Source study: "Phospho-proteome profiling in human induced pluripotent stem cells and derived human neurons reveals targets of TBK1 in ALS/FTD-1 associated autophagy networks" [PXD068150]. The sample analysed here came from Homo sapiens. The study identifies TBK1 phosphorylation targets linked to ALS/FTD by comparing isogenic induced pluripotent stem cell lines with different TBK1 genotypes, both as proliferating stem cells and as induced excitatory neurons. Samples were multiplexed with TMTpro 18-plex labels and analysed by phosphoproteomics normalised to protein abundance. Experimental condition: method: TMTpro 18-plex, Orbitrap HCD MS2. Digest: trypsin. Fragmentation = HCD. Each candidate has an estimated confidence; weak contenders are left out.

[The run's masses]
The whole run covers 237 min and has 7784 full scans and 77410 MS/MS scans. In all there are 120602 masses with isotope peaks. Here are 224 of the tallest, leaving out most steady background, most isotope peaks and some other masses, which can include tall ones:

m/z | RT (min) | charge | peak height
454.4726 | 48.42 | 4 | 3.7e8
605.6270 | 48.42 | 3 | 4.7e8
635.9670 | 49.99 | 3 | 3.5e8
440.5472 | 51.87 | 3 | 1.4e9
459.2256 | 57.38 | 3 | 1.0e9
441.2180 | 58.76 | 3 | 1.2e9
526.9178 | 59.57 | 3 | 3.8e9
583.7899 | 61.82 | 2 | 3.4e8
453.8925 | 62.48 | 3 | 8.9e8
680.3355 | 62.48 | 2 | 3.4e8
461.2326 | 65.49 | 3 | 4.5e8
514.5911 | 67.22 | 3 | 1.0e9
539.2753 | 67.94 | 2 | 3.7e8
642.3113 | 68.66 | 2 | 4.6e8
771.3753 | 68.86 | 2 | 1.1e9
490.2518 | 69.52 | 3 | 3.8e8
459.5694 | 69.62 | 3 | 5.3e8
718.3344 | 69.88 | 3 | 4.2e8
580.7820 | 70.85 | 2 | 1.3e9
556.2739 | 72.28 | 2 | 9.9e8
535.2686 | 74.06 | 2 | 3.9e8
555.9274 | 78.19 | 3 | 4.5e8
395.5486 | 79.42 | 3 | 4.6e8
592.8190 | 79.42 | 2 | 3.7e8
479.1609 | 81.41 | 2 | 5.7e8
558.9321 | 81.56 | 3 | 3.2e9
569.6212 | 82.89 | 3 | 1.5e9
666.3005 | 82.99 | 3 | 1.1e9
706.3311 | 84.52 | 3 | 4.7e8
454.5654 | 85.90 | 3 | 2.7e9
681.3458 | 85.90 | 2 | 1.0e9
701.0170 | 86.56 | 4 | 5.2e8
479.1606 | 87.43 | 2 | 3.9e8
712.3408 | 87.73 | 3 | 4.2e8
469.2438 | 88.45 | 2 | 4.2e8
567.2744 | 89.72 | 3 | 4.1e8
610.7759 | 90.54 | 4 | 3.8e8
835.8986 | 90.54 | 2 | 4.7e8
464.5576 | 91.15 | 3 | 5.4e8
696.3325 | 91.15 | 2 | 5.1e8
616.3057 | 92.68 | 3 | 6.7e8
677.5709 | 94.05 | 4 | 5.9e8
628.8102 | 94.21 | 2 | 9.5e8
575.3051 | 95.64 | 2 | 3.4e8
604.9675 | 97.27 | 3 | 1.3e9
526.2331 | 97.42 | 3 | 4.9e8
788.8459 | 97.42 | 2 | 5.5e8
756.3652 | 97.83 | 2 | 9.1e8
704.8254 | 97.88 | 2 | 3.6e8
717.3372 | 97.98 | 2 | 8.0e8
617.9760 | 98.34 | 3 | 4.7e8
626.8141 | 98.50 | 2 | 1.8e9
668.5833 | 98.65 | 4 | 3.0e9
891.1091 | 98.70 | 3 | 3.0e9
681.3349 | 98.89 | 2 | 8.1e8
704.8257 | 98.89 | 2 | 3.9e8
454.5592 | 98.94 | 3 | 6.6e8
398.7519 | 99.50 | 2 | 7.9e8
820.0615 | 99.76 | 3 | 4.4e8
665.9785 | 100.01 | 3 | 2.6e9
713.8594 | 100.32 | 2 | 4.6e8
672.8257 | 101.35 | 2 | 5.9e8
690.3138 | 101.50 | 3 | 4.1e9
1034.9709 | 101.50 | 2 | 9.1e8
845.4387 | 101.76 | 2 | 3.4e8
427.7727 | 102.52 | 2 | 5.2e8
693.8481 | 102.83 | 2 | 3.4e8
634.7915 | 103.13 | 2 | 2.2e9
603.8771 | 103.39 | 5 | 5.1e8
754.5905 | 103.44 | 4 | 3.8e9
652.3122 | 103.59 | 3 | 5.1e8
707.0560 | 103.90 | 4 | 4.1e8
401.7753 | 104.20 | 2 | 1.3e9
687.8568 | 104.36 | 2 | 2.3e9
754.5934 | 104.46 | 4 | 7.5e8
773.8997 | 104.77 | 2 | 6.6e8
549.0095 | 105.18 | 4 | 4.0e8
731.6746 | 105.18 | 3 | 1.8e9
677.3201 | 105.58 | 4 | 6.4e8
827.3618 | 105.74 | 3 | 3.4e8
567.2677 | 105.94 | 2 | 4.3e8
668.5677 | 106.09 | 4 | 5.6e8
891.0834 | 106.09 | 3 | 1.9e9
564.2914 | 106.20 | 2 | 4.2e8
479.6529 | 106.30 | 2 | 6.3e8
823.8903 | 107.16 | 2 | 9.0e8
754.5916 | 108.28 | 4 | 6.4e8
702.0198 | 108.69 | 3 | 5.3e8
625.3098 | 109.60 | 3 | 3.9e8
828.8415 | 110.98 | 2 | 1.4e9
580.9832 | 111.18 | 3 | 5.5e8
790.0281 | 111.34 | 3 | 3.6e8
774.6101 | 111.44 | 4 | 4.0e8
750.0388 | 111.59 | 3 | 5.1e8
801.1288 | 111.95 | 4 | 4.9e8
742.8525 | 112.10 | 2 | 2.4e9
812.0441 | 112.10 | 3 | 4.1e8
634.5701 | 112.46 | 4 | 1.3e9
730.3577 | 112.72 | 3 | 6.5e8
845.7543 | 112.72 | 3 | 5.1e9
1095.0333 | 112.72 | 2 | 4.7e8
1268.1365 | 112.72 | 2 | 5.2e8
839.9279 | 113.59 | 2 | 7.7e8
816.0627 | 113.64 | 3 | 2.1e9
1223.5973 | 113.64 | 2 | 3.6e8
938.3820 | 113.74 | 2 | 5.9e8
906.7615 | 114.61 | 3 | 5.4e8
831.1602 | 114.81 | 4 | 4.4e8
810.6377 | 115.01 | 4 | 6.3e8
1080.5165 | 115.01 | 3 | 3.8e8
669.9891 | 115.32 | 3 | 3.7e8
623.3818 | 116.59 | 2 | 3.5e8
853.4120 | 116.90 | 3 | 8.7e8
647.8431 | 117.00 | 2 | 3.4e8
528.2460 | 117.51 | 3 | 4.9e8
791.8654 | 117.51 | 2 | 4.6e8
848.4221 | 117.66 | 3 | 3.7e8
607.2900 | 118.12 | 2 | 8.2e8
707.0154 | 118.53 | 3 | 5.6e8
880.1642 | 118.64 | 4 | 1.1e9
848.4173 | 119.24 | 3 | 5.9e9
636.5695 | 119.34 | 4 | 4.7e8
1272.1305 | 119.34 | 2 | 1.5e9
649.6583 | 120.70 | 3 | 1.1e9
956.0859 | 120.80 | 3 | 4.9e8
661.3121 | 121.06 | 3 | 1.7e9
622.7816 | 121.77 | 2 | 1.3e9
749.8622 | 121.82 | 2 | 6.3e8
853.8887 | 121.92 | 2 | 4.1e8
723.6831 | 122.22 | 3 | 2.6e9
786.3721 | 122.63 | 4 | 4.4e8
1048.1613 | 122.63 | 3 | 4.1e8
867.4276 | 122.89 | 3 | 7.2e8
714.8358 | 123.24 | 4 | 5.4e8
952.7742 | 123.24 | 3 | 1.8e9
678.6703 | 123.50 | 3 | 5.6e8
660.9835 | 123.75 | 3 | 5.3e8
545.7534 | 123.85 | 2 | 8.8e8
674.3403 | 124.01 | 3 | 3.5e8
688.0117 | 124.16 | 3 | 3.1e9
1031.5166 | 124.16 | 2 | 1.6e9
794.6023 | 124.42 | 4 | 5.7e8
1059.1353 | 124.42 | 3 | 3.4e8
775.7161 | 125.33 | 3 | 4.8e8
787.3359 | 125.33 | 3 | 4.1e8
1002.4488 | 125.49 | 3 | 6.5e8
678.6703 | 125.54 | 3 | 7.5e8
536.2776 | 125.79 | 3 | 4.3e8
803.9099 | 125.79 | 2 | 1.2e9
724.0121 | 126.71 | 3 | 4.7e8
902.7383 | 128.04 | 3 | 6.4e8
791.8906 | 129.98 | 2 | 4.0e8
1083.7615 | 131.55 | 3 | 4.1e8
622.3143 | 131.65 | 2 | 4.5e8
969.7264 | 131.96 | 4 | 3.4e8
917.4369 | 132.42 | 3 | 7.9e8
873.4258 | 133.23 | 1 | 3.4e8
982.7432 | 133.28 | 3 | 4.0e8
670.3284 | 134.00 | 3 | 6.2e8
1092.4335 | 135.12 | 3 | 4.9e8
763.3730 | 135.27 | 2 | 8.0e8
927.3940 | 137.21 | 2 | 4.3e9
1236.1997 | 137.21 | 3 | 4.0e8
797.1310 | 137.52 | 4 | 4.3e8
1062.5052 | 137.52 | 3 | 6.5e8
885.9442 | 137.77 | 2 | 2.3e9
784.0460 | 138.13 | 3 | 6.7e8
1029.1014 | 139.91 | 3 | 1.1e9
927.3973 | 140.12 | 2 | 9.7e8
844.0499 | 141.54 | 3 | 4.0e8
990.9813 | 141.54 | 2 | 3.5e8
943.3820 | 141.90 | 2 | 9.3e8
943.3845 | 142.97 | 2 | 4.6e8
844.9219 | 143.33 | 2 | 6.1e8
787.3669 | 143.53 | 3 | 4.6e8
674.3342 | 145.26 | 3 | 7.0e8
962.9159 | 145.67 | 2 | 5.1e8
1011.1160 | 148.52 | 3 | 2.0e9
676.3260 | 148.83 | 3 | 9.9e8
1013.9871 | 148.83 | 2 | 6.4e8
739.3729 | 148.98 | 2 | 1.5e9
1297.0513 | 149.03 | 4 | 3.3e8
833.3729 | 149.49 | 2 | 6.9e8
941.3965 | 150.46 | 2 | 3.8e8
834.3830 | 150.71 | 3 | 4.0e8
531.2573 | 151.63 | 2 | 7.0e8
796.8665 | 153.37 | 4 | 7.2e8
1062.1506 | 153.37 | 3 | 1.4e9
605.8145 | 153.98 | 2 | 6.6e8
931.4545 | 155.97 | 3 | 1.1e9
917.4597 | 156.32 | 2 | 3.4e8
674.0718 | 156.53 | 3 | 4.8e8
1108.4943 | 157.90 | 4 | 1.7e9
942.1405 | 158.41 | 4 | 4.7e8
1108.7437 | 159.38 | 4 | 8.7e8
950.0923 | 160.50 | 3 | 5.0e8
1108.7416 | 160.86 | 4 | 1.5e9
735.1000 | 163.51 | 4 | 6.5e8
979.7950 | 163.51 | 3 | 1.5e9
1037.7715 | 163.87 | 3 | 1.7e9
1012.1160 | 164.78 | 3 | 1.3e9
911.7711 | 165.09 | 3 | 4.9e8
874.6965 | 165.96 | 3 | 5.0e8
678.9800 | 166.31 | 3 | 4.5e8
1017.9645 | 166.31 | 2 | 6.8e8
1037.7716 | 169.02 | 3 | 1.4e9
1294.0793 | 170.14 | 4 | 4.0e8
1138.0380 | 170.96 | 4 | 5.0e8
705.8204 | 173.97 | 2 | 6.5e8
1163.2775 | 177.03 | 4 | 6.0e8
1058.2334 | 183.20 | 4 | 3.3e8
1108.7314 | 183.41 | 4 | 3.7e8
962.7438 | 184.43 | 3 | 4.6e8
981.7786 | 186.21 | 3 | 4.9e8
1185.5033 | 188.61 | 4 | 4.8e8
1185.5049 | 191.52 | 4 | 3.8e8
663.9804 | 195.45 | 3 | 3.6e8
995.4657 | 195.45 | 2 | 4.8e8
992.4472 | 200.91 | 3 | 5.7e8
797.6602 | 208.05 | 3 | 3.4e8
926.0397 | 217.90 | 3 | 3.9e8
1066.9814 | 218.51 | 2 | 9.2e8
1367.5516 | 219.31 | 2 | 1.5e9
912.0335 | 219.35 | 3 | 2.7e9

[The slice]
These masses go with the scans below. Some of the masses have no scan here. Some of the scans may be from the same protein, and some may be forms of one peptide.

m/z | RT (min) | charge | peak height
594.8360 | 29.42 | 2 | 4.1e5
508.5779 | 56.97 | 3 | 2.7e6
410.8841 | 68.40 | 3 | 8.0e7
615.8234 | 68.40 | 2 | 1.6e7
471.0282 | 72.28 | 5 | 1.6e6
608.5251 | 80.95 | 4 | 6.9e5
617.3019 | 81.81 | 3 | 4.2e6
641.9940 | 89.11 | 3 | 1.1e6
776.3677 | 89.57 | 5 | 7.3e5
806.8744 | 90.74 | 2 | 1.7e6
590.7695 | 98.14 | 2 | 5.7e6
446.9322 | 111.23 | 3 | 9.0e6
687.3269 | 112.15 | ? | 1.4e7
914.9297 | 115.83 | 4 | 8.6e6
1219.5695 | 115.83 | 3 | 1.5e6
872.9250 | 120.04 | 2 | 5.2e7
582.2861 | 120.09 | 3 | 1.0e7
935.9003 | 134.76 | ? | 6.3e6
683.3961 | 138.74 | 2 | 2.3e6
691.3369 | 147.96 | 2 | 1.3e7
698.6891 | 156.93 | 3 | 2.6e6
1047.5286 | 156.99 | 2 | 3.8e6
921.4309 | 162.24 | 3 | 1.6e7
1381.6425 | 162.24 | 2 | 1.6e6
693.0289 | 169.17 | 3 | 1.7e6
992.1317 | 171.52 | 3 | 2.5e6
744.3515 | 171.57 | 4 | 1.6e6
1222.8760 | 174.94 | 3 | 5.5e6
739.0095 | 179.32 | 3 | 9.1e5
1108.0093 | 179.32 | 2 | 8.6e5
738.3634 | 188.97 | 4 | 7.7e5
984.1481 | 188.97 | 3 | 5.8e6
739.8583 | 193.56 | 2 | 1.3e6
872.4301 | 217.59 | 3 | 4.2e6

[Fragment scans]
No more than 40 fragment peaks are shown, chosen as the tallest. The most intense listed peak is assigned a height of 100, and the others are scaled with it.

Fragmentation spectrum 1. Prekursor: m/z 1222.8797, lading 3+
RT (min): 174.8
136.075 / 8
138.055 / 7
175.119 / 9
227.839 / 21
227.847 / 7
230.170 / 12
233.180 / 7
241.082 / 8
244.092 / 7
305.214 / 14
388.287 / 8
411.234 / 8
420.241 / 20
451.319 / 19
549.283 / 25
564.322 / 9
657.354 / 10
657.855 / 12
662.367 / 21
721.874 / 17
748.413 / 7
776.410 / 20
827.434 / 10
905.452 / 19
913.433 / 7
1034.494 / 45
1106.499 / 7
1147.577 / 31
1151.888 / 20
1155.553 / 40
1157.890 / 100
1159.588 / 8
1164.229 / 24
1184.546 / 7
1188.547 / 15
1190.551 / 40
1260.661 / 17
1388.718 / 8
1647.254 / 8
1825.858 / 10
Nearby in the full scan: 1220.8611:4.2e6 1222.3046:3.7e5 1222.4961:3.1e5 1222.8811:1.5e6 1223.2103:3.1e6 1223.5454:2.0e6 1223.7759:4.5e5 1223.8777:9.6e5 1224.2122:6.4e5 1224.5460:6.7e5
Ion assignments:
136.075 imm. Y
305.214 tag ion
420.241 b1
451.319 y1
549.283 b2
564.322 y6++
657.354 y8++
657.855 y8++ isotope
662.367 b3
721.874 y9++
748.413 a4
776.410 b4
905.452 b5
1034.494 b6
1147.577 b7
1260.661 b8
1388.718 b9
ID: [TMTpro]-DELNEELIQEES[Phospho]S[Phospho]EDEGEYEEVRK[TMTpro] (secure, 98%)
Source protein: Ribosome quality control complex subunit NEMF (NEMF, O60524)

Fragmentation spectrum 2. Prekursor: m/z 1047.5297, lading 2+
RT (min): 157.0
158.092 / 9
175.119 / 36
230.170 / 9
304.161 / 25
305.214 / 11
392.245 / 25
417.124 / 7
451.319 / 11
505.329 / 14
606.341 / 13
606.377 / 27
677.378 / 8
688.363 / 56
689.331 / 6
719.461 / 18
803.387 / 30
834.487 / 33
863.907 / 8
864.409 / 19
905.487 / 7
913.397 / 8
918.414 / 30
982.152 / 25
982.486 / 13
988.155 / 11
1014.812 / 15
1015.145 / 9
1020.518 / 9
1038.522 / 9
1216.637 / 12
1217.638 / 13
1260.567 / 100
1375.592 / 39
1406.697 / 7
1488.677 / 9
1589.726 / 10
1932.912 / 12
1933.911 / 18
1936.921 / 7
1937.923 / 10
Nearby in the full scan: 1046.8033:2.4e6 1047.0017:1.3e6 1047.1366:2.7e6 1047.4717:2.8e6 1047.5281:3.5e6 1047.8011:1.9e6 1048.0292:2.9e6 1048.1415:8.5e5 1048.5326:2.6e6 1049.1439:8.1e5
Ion assignments:
158.092 y1-NH3
175.119 y1
304.161 y2
305.214 tag ion
392.245 b1
417.124 ADDD internal
505.329 b2
606.377 b3
688.363 y6
719.461 b4
803.387 y7
834.487 b5
918.414 y8
1038.522 precursor-H2O++
1260.567 y12
1375.592 y13
1406.697 b11
1488.677 y14
1589.726 y15
ID: [TMTpro]-SLTIN[Deamidated]GVADDDALAEER (secure, 99%)
Source protein: DnaJ homolog subfamily B member 6 (DNAJB6, O75190)

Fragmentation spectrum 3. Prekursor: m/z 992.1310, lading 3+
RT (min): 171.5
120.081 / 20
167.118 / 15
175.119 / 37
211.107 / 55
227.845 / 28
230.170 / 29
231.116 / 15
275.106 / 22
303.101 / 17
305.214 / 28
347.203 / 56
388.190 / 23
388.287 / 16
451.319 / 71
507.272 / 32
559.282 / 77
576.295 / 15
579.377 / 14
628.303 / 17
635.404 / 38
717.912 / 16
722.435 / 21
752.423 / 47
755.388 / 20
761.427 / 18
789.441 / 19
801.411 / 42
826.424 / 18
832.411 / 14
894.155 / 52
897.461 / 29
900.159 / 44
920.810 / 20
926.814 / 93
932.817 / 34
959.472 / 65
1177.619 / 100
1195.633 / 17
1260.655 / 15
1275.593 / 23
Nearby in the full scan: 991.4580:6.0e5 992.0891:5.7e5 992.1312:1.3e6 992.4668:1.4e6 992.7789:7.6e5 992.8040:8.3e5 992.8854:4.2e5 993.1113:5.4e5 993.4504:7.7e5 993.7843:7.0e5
Ion assignments:
175.119 y1
305.214 tag ion
347.203 y3
507.272 b2
559.282 y5
576.295 b3-H3PO4
628.303 y6-H3PO4
717.912 b8-H3PO4++
801.411 b9-H3PO4++
832.411 b5-H3PO4
959.472 precursor-H3PO4+++
1177.619 y11-H3PO4
1275.593 y11
ID: [TMTpro]-SDS[Phospho]QQAVK[TMTpro]S[Phospho]PPLLES[Phospho]PDATR (probable, 85%)
Source protein: Sorting nexin-17 (SNX17, Q15036)

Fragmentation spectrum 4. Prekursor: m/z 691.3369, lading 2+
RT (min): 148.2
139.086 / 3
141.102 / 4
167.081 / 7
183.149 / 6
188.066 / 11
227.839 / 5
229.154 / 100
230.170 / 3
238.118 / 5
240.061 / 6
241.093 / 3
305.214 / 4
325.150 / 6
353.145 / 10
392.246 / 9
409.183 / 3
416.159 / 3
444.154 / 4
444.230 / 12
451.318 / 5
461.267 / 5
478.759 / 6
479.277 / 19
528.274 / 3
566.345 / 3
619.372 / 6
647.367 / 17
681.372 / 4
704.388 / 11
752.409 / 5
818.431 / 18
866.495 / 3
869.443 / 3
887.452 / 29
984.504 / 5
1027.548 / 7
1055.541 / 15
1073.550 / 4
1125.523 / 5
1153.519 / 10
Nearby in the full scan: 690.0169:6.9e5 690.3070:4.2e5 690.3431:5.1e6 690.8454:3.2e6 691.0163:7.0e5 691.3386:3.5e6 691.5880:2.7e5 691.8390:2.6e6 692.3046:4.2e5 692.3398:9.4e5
Ion assignments:
229.154 y2
305.214 tag ion
392.246 b1
461.267 b2-H2O
479.277 b2
619.372 a4
647.367 b4
704.388 b5
818.431 b6
887.452 b7-H3PO4
984.504 b8-H3PO4
1055.541 b9-H3PO4
1125.523 a9
1153.519 b9
ID: [TMTpro]-SSPAGNS[Phospho]PAPL (secure, 99%)
Source protein: Isoform 2 of Retrotransposon-derived protein PEG10 (PEG10, Q86TG7-2) (or a close relative)

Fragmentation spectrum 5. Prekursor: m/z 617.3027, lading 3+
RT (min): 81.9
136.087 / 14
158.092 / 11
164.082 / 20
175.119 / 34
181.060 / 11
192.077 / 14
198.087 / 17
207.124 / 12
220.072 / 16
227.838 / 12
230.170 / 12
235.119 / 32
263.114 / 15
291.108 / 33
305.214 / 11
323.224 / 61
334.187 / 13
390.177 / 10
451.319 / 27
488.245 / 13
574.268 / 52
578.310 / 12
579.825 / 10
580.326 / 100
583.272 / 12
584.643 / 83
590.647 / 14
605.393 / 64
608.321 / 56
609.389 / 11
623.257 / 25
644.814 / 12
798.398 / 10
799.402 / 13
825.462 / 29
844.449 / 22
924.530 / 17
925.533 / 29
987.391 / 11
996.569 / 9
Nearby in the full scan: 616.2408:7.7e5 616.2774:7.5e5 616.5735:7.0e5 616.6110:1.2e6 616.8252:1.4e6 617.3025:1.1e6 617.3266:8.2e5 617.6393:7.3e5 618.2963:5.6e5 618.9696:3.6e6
Ion assignments:
305.214 tag ion
451.319 y1
488.245 b7-H3PO4++
574.268 b9-H3PO4++
584.643 precursor-H3PO4+++
605.393 y3
623.257 b9++
ID: [TMTpro]-DS[Phospho]EGRGSGDPGK[TMTpro] (uncertain, 50%) / [TMTpro]-DSEGRGS[Phospho]GDPGK[TMTpro] (uncertain, 40%)
The site of the modification is ambiguous.
Source protein: Transcription factor Sp1 (SP1, P08047)

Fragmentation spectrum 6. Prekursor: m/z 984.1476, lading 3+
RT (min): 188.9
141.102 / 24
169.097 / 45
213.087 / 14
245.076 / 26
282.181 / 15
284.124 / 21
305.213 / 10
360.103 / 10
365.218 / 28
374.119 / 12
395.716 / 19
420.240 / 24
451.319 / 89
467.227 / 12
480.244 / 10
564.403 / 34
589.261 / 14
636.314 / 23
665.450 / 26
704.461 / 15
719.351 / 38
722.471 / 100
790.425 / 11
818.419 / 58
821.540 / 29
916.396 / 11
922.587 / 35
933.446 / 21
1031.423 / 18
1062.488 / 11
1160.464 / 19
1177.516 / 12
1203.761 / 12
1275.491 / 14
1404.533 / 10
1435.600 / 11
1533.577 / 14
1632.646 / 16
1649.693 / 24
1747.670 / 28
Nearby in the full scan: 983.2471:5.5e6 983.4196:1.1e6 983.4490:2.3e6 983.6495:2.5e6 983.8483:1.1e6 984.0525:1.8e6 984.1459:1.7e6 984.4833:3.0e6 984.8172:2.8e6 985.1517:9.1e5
Ion assignments:
141.102 PA-CO internal
169.097 PA internal
213.087 DP internal
245.076 DE internal
282.181 PAL internal
284.124 DPA internal
305.213 tag ion
360.103 DED internal
374.119 EDE internal
420.240 b1
451.319 y1
564.403 y2
636.314 b3
665.450 y3
704.461 y4-H2O
719.351 b4-H3PO4
722.471 y4
818.419 b5-H3PO4
821.540 y5
916.396 b5
922.587 y6
933.446 b6-H3PO4
1031.423 b6
1062.488 b7-H3PO4
1160.464 b7
1177.516 b8-H3PO4
1203.761 y9
1275.491 b8
1404.533 b9
1435.600 b10-H3PO4
1533.577 b10
1632.646 b11
1649.693 b12-H3PO4
1747.670 b12
ID: [TMTpro]-DSET[Phospho]VDEDEEVDPALTVGTIK[TMTpro] (secure, 98%)
Source protein: Protein RRP5 homolog (PDCD11, Q14690)

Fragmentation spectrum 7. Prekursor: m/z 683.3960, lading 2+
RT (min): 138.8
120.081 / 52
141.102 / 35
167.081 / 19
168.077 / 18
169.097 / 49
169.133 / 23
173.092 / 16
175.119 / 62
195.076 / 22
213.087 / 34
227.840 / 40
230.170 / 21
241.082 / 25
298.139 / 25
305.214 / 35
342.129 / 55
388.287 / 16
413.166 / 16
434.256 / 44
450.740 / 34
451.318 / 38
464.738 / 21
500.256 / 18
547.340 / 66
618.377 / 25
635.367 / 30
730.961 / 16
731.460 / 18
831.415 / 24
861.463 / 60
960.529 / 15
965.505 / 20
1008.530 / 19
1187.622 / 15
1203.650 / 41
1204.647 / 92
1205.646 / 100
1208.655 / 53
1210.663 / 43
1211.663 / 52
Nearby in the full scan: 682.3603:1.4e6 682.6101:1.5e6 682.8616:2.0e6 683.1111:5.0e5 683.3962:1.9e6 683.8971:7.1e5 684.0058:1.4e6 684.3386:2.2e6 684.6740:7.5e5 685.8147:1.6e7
Ion assignments:
175.119 y1
305.214 tag ion
635.367 b3
960.529 y8
965.505 b6
ID: [TMTpro]-TTQIGC[Carbamidomethyl]LLR (probable, 90%)
Source protein: AP-2 complex subunit alpha-2 (AP2A2, O94973)

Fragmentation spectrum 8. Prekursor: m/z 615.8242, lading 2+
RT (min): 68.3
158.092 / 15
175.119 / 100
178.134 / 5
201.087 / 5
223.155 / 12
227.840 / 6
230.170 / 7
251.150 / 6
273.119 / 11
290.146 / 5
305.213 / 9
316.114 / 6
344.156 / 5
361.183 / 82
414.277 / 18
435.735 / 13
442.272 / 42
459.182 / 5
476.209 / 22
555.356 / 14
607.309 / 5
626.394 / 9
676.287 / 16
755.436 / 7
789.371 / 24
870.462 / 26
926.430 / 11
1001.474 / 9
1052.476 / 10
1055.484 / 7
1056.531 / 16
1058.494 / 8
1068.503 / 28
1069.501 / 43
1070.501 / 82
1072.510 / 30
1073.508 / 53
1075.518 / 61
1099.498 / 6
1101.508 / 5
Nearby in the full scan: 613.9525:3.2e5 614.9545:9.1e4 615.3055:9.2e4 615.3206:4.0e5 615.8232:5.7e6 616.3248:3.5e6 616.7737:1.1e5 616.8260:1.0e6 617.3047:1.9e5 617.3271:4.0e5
Ion assignments:
158.092 y1-NH3
175.119 y1
201.087 AE internal
273.119 y2-NH3
290.146 y2
305.213 tag ion
316.114 AED internal
344.156 y3-NH3
361.183 y3
414.277 a1
435.735 b5++
442.272 b1
459.182 y4-NH3
476.209 y4
555.356 b2
607.309 precursor-NH3++
626.394 b3
676.287 y6
755.436 b4
789.371 y7
870.462 b5
1056.531 b7
ID: [TMTpro]-HIAEDADR (secure, 99%)
Source protein: Isoform 6 of Tropomyosin alpha-1 chain (TPM1, P09493-6) (or a close relative)

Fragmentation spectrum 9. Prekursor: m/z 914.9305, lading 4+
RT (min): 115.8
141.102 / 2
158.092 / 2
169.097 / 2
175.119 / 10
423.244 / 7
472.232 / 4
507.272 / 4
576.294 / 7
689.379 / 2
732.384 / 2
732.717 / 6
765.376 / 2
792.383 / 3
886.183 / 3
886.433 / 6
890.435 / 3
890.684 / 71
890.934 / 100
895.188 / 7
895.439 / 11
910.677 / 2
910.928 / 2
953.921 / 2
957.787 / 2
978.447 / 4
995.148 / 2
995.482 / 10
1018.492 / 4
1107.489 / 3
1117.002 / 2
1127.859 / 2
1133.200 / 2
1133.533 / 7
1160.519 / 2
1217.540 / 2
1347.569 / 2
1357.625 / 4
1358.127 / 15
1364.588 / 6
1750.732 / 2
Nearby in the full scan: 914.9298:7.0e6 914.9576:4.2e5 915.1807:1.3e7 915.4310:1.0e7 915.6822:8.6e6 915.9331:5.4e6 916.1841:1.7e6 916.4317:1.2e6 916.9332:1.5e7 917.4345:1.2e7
Ion assignments:
158.092 y1-NH3
175.119 y1
423.244 b5-H3PO4++
472.232 b5++
507.272 b2
576.294 b3-H3PO4
689.379 b4-H3PO4
792.383 y7
890.435 precursor-H3PO4++++
910.677 precursor-NH3++++
910.928 precursor-NH3++++ isotope
953.921 y17++
978.447 y9
995.148 y27+++
1107.489 y10
1347.569 y12-NH3
1357.625 y25++
1364.588 y12
1750.732 y16
ID: [TMTpro]-SDS[Phospho]IRPALNSPVERPSSDQEEGETSAQTER (probable, 85%)
Source protein: E3 ubiquitin-protein ligase AMFR (AMFR, Q9UKV5)

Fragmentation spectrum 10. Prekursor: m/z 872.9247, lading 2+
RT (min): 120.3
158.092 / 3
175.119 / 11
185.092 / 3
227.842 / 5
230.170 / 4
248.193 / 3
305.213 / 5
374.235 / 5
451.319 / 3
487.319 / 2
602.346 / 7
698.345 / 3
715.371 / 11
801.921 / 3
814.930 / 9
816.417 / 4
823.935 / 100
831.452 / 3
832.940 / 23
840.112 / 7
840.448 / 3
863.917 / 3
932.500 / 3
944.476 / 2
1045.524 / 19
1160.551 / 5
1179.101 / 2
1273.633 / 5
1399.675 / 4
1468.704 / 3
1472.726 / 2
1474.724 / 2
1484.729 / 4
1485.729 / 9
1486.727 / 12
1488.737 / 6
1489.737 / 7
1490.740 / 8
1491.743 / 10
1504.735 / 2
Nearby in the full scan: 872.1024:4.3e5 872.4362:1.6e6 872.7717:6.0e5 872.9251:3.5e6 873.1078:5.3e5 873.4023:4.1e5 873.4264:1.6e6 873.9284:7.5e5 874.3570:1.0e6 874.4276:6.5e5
Ion assignments:
158.092 y1-NH3
175.119 y1
185.092 PS internal
305.213 tag ion
487.319 b2-H3PO4
602.346 b3-H3PO4
698.345 y6-NH3
715.371 y6
816.417 y7
823.935 precursor-H3PO4++
831.452 b5-H3PO4
863.917 precursor-H2O++
932.500 b6-H3PO4
944.476 y8
1045.524 y9
1160.551 y10
1273.633 y11
ID: [TMTpro]-S[Phospho]IDTQTPSVQER (secure, 99%)
Source protein: Glucocorticoid-induced transcript 1 protein (GLCCI1, Q86VQ1)

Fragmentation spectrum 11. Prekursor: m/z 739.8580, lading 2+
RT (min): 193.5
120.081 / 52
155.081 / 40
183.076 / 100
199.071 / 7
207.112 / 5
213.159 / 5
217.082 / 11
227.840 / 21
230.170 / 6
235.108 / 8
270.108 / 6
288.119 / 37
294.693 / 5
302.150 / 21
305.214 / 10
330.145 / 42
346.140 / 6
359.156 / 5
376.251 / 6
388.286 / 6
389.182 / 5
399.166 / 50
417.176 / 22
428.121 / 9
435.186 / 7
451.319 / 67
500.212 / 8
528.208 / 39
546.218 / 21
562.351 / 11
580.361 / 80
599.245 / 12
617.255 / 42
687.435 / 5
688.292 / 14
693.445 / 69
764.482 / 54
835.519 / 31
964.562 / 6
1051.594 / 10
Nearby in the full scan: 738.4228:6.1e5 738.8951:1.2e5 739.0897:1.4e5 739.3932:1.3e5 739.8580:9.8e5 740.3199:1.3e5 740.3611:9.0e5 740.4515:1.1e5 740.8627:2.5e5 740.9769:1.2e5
Ion assignments:
120.081 imm. F
183.076 b2-H3PO4
199.071 SE-H2O internal
207.112 FS-CO internal
217.082 SE internal
235.108 FS internal
270.108 SEA-H2O internal
288.119 SEA internal
305.214 tag ion
330.145 b3-H3PO4
359.156 SEAA internal
417.176 b4-H3PO4
428.121 b3
435.186 AFSE internal
451.319 y1
546.218 b5-H3PO4
562.351 y2-H2O
580.361 y2
617.255 b6-H3PO4
688.292 b7-H3PO4
693.445 y3
764.482 y4
835.519 y5
964.562 y6
1051.594 y7
ID: [Acetyl]-S[Phospho]AFSEAALEK[TMTpro] (secure, 99%)
Source protein: Regulation of nuclear pre-mRNA domain-containing protein 1A (RPRD1A, Q96P16)

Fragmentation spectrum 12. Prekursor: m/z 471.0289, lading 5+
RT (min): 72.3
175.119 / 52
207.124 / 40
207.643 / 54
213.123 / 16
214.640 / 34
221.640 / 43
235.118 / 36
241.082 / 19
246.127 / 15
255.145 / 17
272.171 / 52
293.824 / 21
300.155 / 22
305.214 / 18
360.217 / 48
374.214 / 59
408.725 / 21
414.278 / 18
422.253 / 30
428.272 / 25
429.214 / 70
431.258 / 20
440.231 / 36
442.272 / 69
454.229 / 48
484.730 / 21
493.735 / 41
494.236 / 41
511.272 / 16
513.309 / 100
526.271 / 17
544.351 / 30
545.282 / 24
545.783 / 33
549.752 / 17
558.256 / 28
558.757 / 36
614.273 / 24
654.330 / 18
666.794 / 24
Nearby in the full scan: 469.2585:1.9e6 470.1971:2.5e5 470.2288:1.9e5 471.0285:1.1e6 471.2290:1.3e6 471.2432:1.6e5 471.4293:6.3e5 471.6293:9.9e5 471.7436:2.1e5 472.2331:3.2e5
Ion assignments:
175.119 y1
207.124 PH-CO internal
214.640 y3++
221.640 b1++
235.118 PH internal
255.145 y2-NH3
272.171 y2
305.214 tag ion
374.214 b4++
414.278 a1
428.272 y3
429.214 y7++
442.272 b1
454.229 b5++
484.730 y8-H2O++
493.735 y8++
494.236 y8++ isotope
513.309 b2
526.271 y4-NH3
545.282 b7-H2O++
558.256 y9++
558.757 y9++ isotope
654.330 y5-NH3
ID: [TMTpro]-HAPHC[Carbamidomethyl]LSEEEGEQDRPR (secure, 99%)
Source protein: DnaJ homolog subfamily B member 6 (DNAJB6, O75190)

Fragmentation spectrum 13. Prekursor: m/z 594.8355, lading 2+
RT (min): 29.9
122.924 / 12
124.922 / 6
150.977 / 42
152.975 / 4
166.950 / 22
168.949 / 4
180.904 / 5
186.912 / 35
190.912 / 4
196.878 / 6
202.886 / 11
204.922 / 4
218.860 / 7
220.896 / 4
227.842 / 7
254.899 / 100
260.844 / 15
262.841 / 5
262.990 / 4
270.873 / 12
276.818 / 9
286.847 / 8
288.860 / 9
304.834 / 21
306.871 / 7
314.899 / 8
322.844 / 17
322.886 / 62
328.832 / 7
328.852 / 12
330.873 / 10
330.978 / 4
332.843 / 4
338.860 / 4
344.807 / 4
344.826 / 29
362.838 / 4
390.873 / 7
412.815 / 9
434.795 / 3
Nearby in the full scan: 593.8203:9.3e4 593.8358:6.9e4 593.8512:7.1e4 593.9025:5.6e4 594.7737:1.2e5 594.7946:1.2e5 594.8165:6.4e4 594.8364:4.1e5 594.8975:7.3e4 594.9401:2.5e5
Ion assignments: -
ID: no confident match

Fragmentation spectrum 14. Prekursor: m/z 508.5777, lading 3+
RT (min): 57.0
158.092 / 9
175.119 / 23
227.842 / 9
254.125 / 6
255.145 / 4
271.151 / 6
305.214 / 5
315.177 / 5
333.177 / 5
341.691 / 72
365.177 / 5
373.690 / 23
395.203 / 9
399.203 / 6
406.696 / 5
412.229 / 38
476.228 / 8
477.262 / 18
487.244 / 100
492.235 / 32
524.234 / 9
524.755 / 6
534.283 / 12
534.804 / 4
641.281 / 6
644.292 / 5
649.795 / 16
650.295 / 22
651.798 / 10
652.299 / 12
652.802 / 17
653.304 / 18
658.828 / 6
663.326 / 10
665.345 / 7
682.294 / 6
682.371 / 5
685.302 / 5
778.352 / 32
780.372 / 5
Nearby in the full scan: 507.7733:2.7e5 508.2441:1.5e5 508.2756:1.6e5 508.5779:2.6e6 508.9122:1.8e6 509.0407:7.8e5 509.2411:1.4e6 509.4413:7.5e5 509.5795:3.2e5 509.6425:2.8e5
Ion assignments:
158.092 y1-NH3
175.119 y1
305.214 tag ion
315.177 y3-CH4SO
341.691 y6-CH4SO++
365.177 y6-NH3++
373.690 y6++
412.229 y4-CH4SO
476.228 y4
477.262 b2
487.244 precursor-CH4SO+++
492.235 y9-CH4SO++
524.234 y9++
524.755 b7++
534.283 b3
663.326 b4
682.371 y6-CH4SO
778.352 b5
ID: [TMTpro]-GDGEDNRPGM[Oxidation]R (secure, 98%)
Source protein: Muskelin (MKLN1, Q9UL63)

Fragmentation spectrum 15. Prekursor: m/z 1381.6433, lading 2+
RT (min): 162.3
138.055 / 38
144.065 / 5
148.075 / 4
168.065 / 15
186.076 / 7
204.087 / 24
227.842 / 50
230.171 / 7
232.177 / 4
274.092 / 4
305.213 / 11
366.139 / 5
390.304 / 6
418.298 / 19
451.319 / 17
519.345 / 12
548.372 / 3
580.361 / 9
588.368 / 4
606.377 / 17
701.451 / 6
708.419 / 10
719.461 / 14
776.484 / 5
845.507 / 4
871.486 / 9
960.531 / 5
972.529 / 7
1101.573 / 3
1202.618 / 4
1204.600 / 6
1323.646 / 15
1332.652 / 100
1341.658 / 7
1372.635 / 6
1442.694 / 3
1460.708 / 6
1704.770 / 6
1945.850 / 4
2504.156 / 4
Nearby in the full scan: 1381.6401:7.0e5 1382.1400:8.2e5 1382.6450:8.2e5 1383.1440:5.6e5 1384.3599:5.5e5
Ion assignments:
305.213 tag ion
390.304 a1
418.298 b1
451.319 y1
519.345 b2
580.361 y2
588.368 b3-H2O
606.377 b3
701.451 b4-H2O
708.419 y3
719.461 b4
776.484 b5
845.507 b6-H3PO4
871.486 y4
960.531 b7-H3PO4
972.529 y5
1101.573 y6
1202.618 y7
1204.600 b9-H3PO4
1332.652 precursor-H3PO4++
1372.635 precursor-H2O++
1442.694 y9-H2O
1460.708 y9
1704.770 y11
1945.850 y14-H3PO4
ID: [TMTpro]-LTSIGS[Phospho]DEDEETETYQEK[TMTpro] (secure, 99%)
Source protein: Solute carrier family 12 member 6 (SLC12A6, Q9UHW9)

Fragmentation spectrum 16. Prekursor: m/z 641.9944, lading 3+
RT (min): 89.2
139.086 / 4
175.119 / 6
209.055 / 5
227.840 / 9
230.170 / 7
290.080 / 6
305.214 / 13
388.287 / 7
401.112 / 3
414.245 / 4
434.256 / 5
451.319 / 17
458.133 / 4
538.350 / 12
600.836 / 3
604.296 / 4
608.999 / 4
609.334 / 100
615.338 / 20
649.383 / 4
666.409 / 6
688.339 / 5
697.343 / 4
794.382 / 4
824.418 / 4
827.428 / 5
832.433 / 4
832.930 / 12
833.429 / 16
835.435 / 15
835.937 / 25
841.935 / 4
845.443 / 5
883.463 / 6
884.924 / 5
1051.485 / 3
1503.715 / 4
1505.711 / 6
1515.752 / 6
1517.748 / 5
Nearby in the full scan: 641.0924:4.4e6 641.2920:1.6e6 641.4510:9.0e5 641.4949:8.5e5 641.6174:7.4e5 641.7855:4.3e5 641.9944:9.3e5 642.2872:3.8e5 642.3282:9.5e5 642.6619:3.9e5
Ion assignments:
305.214 tag ion
434.256 b1
451.319 y1
604.296 b8++
609.334 precursor-H3PO4+++
688.339 b10-H3PO4++
794.382 b5
1051.485 b7
ID: [TMTpro]-ESGSEQERVS[Phospho]K[TMTpro] (probable, 95%)
Source protein: Protein RRP5 homolog (PDCD11, Q14690)

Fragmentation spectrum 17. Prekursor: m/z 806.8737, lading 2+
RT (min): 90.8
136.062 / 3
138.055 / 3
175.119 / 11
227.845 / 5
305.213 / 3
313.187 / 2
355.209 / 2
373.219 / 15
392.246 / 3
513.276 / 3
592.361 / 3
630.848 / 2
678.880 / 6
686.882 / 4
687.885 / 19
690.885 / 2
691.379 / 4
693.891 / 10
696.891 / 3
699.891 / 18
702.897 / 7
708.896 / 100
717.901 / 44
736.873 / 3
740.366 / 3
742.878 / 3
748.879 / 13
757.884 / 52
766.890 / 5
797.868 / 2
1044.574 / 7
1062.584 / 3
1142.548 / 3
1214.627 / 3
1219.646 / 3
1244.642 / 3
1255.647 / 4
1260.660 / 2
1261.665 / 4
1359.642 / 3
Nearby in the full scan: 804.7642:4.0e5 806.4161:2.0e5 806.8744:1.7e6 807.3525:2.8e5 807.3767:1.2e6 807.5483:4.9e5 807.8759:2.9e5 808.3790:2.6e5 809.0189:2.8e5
Ion assignments:
175.119 y1
305.213 tag ion
355.209 y3-H2O
373.219 y3
392.246 b1
513.276 y5-H3PO4
592.361 b3
757.884 precursor-H3PO4++
797.868 precursor-H2O++
1142.548 b8-H3PO4
ID: [TMTpro]-SSLS[Phospho]SRGT[Phospho]PTR (uncertain, 45%) / [TMTpro]-SSLSS[Phospho]RGT[Phospho]PTR (uncertain, 40%)
The site of the modification is ambiguous.
Source protein: Nuclear pore complex protein Nup133 (NUP133, Q8WUM0)

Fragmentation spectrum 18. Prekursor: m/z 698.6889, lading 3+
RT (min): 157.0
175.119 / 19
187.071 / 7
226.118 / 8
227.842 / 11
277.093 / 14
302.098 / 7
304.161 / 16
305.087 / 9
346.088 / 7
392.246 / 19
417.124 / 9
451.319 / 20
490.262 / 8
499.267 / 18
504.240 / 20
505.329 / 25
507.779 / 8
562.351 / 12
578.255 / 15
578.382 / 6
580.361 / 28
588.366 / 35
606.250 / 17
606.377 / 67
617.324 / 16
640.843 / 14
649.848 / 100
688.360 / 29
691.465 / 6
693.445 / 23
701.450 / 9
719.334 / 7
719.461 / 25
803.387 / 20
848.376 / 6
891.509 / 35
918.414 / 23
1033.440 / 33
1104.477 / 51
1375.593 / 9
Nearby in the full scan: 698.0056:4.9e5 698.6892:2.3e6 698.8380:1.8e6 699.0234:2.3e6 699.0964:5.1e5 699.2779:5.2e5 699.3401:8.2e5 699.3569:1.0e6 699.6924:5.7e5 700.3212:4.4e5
Same neutral mass as scan 2, in a different charge state and at about the same time. The peaks in common include that scan's b3, b4, y1, y2, y6, y7, y8 and y13.
Ion assignments:
175.119 y1
187.071 AD internal
302.098 ADD internal
304.161 y2
346.088 DDD internal
392.246 b1
417.124 ADDD internal
504.240 y4
505.329 b2
578.382 a3
588.366 b3-H2O
606.377 b3
617.324 y5
688.360 y6
691.465 a4
701.450 b4-H2O
719.461 b4
803.387 y7
891.509 b6
918.414 y8
1033.440 y9
1104.477 y10
1375.593 y13
ID: [TMTpro]-SLTIN[Deamidated]GVADDDALAEER (probable, 95%)
Source protein: DnaJ homolog subfamily B member 6 (DNAJB6, O75190)

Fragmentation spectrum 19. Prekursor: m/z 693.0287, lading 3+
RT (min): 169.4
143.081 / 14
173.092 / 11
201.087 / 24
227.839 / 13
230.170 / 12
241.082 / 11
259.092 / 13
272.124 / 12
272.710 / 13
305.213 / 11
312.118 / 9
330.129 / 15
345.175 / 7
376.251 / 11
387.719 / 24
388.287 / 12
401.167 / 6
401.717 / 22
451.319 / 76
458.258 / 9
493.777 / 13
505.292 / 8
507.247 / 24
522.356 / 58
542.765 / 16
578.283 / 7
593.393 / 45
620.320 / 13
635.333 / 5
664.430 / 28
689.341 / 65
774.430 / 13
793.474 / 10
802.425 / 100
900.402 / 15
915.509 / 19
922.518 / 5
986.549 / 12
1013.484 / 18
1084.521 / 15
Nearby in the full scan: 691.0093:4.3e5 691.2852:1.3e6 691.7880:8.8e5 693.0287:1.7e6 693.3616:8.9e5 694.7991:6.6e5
Ion assignments:
143.081 AA internal
173.092 AE-CO internal
201.087 AE internal
241.082 EE-H2O internal
259.092 EE internal
272.124 AAE internal
305.213 tag ion
312.118 AEE-H2O internal
330.129 AEE internal
376.251 b1
401.167 AAEE internal
451.319 y1
505.292 b2
522.356 y2
593.393 y3
620.320 b3
664.430 y4
689.341 b4-H3PO4
793.474 y5
802.425 b5-H3PO4
900.402 b5
915.509 b6-H3PO4
922.518 y6
986.549 b7-H3PO4
1013.484 b6
1084.521 b7
ID: [TMTpro]-AEDS[Phospho]LLAAEEAAAK[TMTpro] (secure, 99%)
Source protein: Isoform 6 of Tropomyosin alpha-1 chain (TPM1, P09493-6)

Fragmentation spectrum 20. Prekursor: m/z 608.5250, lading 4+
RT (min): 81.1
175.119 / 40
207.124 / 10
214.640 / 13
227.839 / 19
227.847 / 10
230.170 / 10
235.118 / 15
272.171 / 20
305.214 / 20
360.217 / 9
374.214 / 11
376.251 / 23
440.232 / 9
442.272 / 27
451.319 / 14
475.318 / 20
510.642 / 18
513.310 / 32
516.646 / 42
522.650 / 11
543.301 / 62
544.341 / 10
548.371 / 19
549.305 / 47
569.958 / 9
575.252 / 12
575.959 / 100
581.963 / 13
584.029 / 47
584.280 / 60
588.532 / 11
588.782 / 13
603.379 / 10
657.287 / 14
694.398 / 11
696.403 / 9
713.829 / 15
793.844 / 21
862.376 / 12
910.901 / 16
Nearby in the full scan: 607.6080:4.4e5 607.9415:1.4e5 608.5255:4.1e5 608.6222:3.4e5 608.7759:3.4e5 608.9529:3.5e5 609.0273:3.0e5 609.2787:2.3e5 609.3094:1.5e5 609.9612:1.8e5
Relative to scan 12, this peptide measures about 79.96 Da heavier. Recurring here: that scan's b1, b2, b4++, y1, y2 and y3++.
Ion assignments:
175.119 y1
214.640 y3++
272.171 y2
305.214 tag ion
374.214 b4++
442.272 b1
513.310 b2
543.301 y4
584.029 precursor-H3PO4++++
584.280 precursor-H3PO4++++ isotope
657.287 y11-H3PO4++
713.829 y12-H3PO4++
793.844 y13-H3PO4++
862.376 y14-H3PO4++
910.901 y15-H3PO4++
ID: [TMTpro]-HAPHC[Carbamidomethyl]LS[Phospho]EEEGEQDRPR (secure, 99%)
Source protein: DnaJ homolog subfamily B member 6 (DNAJB6, O75190)

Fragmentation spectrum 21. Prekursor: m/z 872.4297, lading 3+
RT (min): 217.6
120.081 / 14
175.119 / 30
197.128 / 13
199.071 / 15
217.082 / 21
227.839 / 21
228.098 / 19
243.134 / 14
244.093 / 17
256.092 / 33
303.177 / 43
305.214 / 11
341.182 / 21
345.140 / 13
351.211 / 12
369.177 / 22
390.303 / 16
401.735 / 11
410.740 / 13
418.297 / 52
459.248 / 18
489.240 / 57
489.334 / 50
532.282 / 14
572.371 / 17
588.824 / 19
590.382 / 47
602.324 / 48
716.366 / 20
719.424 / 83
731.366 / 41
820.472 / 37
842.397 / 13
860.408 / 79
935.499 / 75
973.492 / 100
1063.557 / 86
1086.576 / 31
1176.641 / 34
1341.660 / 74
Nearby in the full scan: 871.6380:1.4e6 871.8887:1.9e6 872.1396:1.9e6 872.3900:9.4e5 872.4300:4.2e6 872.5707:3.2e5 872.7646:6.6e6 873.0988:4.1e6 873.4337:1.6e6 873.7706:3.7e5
Ion assignments:
175.119 y1
199.071 TD-H2O internal
217.082 TD internal
243.134 EI internal
244.093 DQ internal
303.177 y2
305.214 tag ion
345.140 TDQ internal
390.303 a1
418.297 b1
489.240 y4
489.334 b2
572.371 b3-H2O
590.382 b3
602.324 y5
719.424 b4
731.366 y6
820.472 b5
842.397 y7-H2O
860.408 y7
935.499 b6
973.492 y8
1063.557 b7
1086.576 y9
1176.641 b8
1341.660 y12-H3PO4
ID: [TMTpro]-IATETDQIGS[Phospho]EIIEELGEQR (secure, 99%)
Source protein: Vesicle transport through interaction with t-SNAREs homolog 1B (VTI1B, Q9UEU0)

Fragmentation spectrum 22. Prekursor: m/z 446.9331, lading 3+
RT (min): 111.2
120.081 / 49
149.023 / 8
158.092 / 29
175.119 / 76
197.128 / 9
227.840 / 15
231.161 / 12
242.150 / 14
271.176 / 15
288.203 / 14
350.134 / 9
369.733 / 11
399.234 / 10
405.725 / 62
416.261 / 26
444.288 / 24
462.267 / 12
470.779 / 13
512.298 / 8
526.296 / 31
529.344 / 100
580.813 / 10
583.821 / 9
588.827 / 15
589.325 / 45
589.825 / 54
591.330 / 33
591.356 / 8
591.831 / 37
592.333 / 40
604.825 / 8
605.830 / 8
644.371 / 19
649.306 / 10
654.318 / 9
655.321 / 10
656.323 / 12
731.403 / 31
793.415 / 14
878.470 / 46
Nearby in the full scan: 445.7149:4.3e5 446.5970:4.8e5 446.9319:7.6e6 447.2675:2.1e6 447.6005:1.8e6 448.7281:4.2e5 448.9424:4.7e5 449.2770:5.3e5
Ion assignments:
120.081 imm. F
158.092 y1-NH3
175.119 y1
231.161 b1++
242.150 IQ internal
271.176 y2-NH3
288.203 y2
350.134 FSD internal
399.234 y3-NH3
405.725 b4++
416.261 y3
462.267 b5++
526.296 b6++
529.344 y4
591.356 b2-NH3
644.371 y5
731.403 y6
793.415 b4-NH3
878.470 y7
ID: [TMTpro]-RFSDIQIR (secure, 99%)
Source protein: C-1-tetrahydrofolate synthase, cytoplasmic (MTHFD1, P11586)

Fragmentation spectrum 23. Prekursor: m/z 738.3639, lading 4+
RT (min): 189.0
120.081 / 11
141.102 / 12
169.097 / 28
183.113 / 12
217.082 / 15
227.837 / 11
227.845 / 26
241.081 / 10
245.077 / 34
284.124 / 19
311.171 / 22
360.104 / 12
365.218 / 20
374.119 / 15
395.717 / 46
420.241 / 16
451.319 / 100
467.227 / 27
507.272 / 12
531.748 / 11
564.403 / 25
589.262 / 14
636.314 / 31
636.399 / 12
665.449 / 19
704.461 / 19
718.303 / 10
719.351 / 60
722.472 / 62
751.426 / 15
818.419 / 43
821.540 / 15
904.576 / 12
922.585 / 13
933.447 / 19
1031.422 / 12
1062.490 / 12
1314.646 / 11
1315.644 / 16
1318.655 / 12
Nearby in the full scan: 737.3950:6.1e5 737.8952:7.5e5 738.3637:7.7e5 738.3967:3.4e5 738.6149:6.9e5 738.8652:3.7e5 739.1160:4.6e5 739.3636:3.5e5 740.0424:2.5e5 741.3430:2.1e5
The same neutral mass as scan 6, in a different charge state and at about the same time. The peaks in common include scan 6's b3, b6, y1, y2, y3, y4, y5 and y6.
Ion assignments:
141.102 PA-CO internal
169.097 PA internal
217.082 SE internal
245.077 DE internal
284.124 DPA internal
360.104 DED internal
374.119 EDE internal
420.241 b1
451.319 y1
507.272 b2
564.403 y2
636.314 b3
665.449 y3
704.461 y4-H2O
719.351 b4-H3PO4
722.472 y4
818.419 b5-H3PO4
821.540 y5
904.576 y6-H2O
922.585 y6
933.447 b6-H3PO4
1031.422 b6
1062.490 b7-H3PO4
ID: [TMTpro]-DSET[Phospho]VDEDEEVDPALTVGTIK[TMTpro] (secure, 99%)
Source protein: Protein RRP5 homolog (PDCD11, Q14690)

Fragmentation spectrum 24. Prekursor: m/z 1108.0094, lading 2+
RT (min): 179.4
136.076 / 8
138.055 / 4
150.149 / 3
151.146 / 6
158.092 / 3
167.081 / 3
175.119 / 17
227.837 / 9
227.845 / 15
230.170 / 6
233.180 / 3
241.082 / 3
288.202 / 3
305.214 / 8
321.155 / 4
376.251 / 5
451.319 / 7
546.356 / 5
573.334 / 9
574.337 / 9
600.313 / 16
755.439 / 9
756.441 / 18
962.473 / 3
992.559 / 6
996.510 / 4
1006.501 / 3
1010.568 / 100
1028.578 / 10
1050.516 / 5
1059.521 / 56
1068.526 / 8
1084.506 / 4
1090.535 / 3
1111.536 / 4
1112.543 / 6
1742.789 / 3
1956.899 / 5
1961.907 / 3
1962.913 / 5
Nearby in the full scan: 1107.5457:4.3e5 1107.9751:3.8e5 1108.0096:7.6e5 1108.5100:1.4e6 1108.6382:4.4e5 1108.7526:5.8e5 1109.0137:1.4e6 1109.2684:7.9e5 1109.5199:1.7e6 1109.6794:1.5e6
Ion assignments:
136.076 imm. Y
158.092 y1-NH3
175.119 y1
305.214 tag ion
321.155 y2-NH3
376.251 b1
546.356 b3
600.313 y4
996.510 y8-H3PO4
1006.501 b7
1111.536 y9-H3PO4
ID: [TMTpro]-AGLSEEDDS[Phospho]LVDVYYR (probable, 90%)
Source protein: Protein RRP5 homolog (PDCD11, Q14690)

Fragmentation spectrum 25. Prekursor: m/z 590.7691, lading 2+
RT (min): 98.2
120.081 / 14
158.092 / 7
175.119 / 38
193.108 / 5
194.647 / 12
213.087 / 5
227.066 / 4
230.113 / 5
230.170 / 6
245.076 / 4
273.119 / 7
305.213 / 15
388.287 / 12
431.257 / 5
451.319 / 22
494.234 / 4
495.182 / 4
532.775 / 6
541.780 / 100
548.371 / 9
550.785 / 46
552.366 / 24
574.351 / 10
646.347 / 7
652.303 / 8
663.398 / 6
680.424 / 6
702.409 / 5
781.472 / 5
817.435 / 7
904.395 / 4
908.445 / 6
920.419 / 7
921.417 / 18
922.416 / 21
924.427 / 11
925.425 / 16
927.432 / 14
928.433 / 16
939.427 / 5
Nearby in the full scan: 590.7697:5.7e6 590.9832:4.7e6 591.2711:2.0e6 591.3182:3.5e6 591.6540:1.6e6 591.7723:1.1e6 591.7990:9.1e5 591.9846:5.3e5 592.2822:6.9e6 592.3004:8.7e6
Ion assignments:
120.081 imm. F
158.092 y1-NH3
175.119 y1
273.119 y2-NH3
305.213 tag ion
431.257 b2-H3PO4
494.234 y4
541.780 precursor-H3PO4++
646.347 b5-H3PO4
652.303 y6
908.445 b7-H3PO4
ID: [TMTpro]-GS[Phospho]SAGFDR (secure, 98%)
Source protein: Proteasome subunit alpha type-6 (PSMA6, P60900)

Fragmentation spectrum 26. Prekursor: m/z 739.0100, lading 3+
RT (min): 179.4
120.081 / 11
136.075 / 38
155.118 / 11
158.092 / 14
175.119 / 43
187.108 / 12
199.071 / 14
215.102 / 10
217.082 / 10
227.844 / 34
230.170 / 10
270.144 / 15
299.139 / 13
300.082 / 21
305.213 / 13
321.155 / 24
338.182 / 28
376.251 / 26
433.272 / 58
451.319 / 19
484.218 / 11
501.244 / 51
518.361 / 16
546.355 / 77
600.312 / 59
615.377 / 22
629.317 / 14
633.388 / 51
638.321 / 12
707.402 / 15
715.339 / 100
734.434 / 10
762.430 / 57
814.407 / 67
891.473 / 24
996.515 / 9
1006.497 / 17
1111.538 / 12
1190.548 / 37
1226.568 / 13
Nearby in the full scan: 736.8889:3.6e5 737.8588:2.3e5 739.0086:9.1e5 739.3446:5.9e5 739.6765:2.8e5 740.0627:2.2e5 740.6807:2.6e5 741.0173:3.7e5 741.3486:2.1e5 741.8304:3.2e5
The same neutral mass as scan 24, in a different charge state and at about the same time. Shared peaks include that scan's b1, b3, b7, y1 and y4.
Ion assignments:
136.075 imm. Y
158.092 y1-NH3
175.119 y1
187.108 VD-CO internal
199.071 SE-H2O internal
215.102 VD internal
217.082 SE internal
305.213 tag ion
321.155 y2-NH3
338.182 y2
376.251 b1
433.272 b2
484.218 y3-NH3
501.244 y3
518.361 a3
546.355 b3
600.312 y4
615.377 b4-H2O
633.388 b4
715.339 y5
734.434 a5
762.430 b5
814.407 y6
891.473 b6
996.515 y8-H3PO4
1006.497 b7
1111.538 y9-H3PO4
1190.548 b9-H3PO4
1226.568 y10-H3PO4
ID: [TMTpro]-AGLSEEDDS[Phospho]LVDVYYR (secure, 99%)
Source protein: Protein RRP5 homolog (PDCD11, Q14690)

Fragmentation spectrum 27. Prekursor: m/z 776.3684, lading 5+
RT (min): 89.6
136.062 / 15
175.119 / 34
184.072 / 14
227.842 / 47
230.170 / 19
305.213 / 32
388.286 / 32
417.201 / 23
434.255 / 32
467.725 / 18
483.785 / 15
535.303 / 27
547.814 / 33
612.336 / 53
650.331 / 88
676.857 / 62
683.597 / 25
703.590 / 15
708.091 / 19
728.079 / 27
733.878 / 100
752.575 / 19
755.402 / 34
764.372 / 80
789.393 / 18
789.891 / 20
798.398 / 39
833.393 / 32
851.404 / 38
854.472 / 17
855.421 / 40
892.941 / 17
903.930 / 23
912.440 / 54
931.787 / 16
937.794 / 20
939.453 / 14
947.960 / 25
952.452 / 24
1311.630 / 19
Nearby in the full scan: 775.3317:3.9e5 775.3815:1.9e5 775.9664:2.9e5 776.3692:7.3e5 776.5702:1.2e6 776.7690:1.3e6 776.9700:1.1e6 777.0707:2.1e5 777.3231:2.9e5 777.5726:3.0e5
Ion assignments:
175.119 y1
305.213 tag ion
434.255 b1
483.785 y6++
535.303 b2
547.814 y7++
612.336 y8++
650.331 b3
676.857 y9++
733.878 y10++
764.372 b4
789.393 y11-H2O++
789.891 y11-NH3++
798.398 y11++
833.393 b5-H2O
851.404 b5
855.421 y12++
892.941 b11-H3PO4++
903.930 y13-NH3++
912.440 y13++
939.453 y14-NH3++
947.960 y14++
952.452 b6
ID: [TMTpro]-ETDNSTS[Phospho]SDK[TMTpro]ETANNENEEQNSGTK[TMTpro]R (uncertain, 50%) / [TMTpro]-ETDNSTSS[Phospho]DK[TMTpro]ETANNENEEQNSGTK[TMTpro]R (uncertain, 45%)
The site of the modification is ambiguous.
Source protein: LIM/homeobox protein Lhx5 (LHX5, Q9H2C1)

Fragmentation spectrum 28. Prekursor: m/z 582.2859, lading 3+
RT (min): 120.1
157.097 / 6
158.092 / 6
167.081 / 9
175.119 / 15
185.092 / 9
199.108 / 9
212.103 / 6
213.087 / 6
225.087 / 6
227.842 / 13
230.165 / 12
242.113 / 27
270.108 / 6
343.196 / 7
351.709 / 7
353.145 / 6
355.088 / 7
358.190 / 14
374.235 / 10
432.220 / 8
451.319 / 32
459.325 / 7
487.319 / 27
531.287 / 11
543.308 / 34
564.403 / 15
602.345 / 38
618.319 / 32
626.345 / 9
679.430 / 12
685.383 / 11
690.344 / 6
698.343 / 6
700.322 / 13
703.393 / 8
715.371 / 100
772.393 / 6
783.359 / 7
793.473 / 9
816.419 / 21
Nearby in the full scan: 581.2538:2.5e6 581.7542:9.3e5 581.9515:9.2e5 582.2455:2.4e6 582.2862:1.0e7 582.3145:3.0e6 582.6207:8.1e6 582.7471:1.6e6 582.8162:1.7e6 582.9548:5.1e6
The same neutral mass as scan 10, in a different charge state and at about the same time. Recurring here: scan 10's y1, y6 and y7.
Ion assignments:
157.097 PS-CO internal
158.092 y1-NH3
167.081 PS-H2O internal
175.119 y1
185.092 PS internal
199.108 TP internal
358.190 y6++
432.220 y3
487.319 b2-H3PO4
531.287 y4
602.345 b3-H3PO4
618.319 y5
698.343 y6-NH3
700.322 b3
703.393 b4-H3PO4
715.371 y6
783.359 b4-H2O
816.419 y7
ID: [TMTpro]-S[Phospho]IDTQTPSVQER (secure, 99%)
Source protein: Glucocorticoid-induced transcript 1 protein (GLCCI1, Q86VQ1)

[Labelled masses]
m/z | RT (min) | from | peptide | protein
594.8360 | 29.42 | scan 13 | unlabelled | -
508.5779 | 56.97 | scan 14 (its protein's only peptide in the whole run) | [TMTpro]-GDGEDNRPGM[Oxidation]R | MKLN1 (rests on one peptide)
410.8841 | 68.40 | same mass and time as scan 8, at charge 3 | [TMTpro]-HIAEDADR | TPM1 (or a close relative)
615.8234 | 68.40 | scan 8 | [TMTpro]-HIAEDADR | TPM1 (or a close relative)
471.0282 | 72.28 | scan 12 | [TMTpro]-HAPHC[Carbamidomethyl]LSEEEGEQDRPR | DNAJB6
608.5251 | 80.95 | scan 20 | [TMTpro]-HAPHC[Carbamidomethyl]LS[Phospho]EEEGEQDRPR | DNAJB6
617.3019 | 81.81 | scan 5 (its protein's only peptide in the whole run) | [TMTpro]-DS[Phospho]EGRGSGDPGK[TMTpro] (site uncertain) | SP1 (rests on one peptide)
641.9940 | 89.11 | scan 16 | [TMTpro]-ESGSEQERVS[Phospho]K[TMTpro] | PDCD11
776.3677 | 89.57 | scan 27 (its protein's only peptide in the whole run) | [TMTpro]-ETDNSTS[Phospho]SDK[TMTpro]ETANNENEEQNSGTK[TMTpro]R (site uncertain) | LHX5 (rests on one peptide)
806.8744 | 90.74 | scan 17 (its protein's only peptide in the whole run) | [TMTpro]-SSLS[Phospho]SRGT[Phospho]PTR (site uncertain) | NUP133 (rests on one peptide)
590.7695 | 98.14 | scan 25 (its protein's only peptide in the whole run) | [TMTpro]-GS[Phospho]SAGFDR | PSMA6 (rests on one peptide)
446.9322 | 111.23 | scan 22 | [TMTpro]-RFSDIQIR | MTHFD1
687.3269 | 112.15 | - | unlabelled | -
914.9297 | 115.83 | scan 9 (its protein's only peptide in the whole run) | [TMTpro]-SDS[Phospho]IRPALNSPVERPSSDQEEGETSAQTER | AMFR (rests on one peptide)
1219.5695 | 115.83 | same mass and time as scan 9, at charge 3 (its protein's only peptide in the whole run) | [TMTpro]-SDS[Phospho]IRPALNSPVERPSSDQEEGETSAQTER | AMFR (rests on one peptide)
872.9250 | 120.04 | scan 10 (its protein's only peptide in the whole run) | [TMTpro]-S[Phospho]IDTQTPSVQER | GLCCI1 (rests on one peptide)
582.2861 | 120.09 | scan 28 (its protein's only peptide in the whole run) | [TMTpro]-S[Phospho]IDTQTPSVQER | GLCCI1 (rests on one peptide)
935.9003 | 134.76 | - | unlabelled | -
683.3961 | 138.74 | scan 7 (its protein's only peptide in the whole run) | [TMTpro]-TTQIGC[Carbamidomethyl]LLR | AP2A2 (rests on one peptide)
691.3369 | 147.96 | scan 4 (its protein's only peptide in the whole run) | [TMTpro]-SSPAGNS[Phospho]PAPL | PEG10 (or a close relative) (rests on one peptide)
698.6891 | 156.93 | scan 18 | [TMTpro]-SLTIN[Deamidated]GVADDDALAEER | DNAJB6
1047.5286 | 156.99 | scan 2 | [TMTpro]-SLTIN[Deamidated]GVADDDALAEER | DNAJB6
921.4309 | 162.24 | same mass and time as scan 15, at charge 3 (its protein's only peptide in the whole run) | [TMTpro]-LTSIGS[Phospho]DEDEETETYQEK[TMTpro] | SLC12A6 (rests on one peptide)
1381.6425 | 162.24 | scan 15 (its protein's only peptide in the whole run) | [TMTpro]-LTSIGS[Phospho]DEDEETETYQEK[TMTpro] | SLC12A6 (rests on one peptide)
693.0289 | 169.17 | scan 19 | [TMTpro]-AEDS[Phospho]LLAAEEAAAK[TMTpro] | TPM1
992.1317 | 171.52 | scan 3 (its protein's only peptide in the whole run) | [TMTpro]-SDS[Phospho]QQAVK[TMTpro]S[Phospho]PPLLES[Phospho]PDATR | SNX17 (rests on one peptide)
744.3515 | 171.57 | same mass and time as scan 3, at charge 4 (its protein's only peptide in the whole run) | [TMTpro]-SDS[Phospho]QQAVK[TMTpro]S[Phospho]PPLLES[Phospho]PDATR | SNX17 (rests on one peptide)
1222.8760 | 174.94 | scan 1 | [TMTpro]-DELNEELIQEES[Phospho]S[Phospho]EDEGEYEEVRK[TMTpro] | NEMF
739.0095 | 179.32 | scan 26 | [TMTpro]-AGLSEEDDS[Phospho]LVDVYYR | PDCD11
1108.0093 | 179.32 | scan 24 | [TMTpro]-AGLSEEDDS[Phospho]LVDVYYR | PDCD11
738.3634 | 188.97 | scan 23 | [TMTpro]-DSET[Phospho]VDEDEEVDPALTVGTIK[TMTpro] | PDCD11
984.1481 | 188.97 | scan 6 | [TMTpro]-DSET[Phospho]VDEDEEVDPALTVGTIK[TMTpro] | PDCD11
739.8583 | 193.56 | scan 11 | [Acetyl]-S[Phospho]AFSEAALEK[TMTpro] | RPRD1A
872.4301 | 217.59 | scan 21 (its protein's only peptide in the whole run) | [TMTpro]-IATETDQIGS[Phospho]EIIEELGEQR | VTI1B (rests on one peptide)

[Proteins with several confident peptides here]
- Scans 2, 12, 18 and 20: 2 peptides of DnaJ homolog subfamily B member 6 (DNAJB6, O75190). These scans cover residues 226-242 and 271-287 of its 326 residues.
- Scans 6, 16, 23, 24 and 26: 3 peptides of Protein RRP5 homolog (PDCD11, Q14690). These scans cover residues 1009-1029, 1475-1485 and 1490-1505 of its 1871 residues.
- Scans 8 and 19: 2 peptides of Isoform 6 of Tropomyosin alpha-1 chain (TPM1, P09493-6). These scans cover residues 67-80 and 153-160 of its 284 residues. 1 of the peptides could also come from a close relative.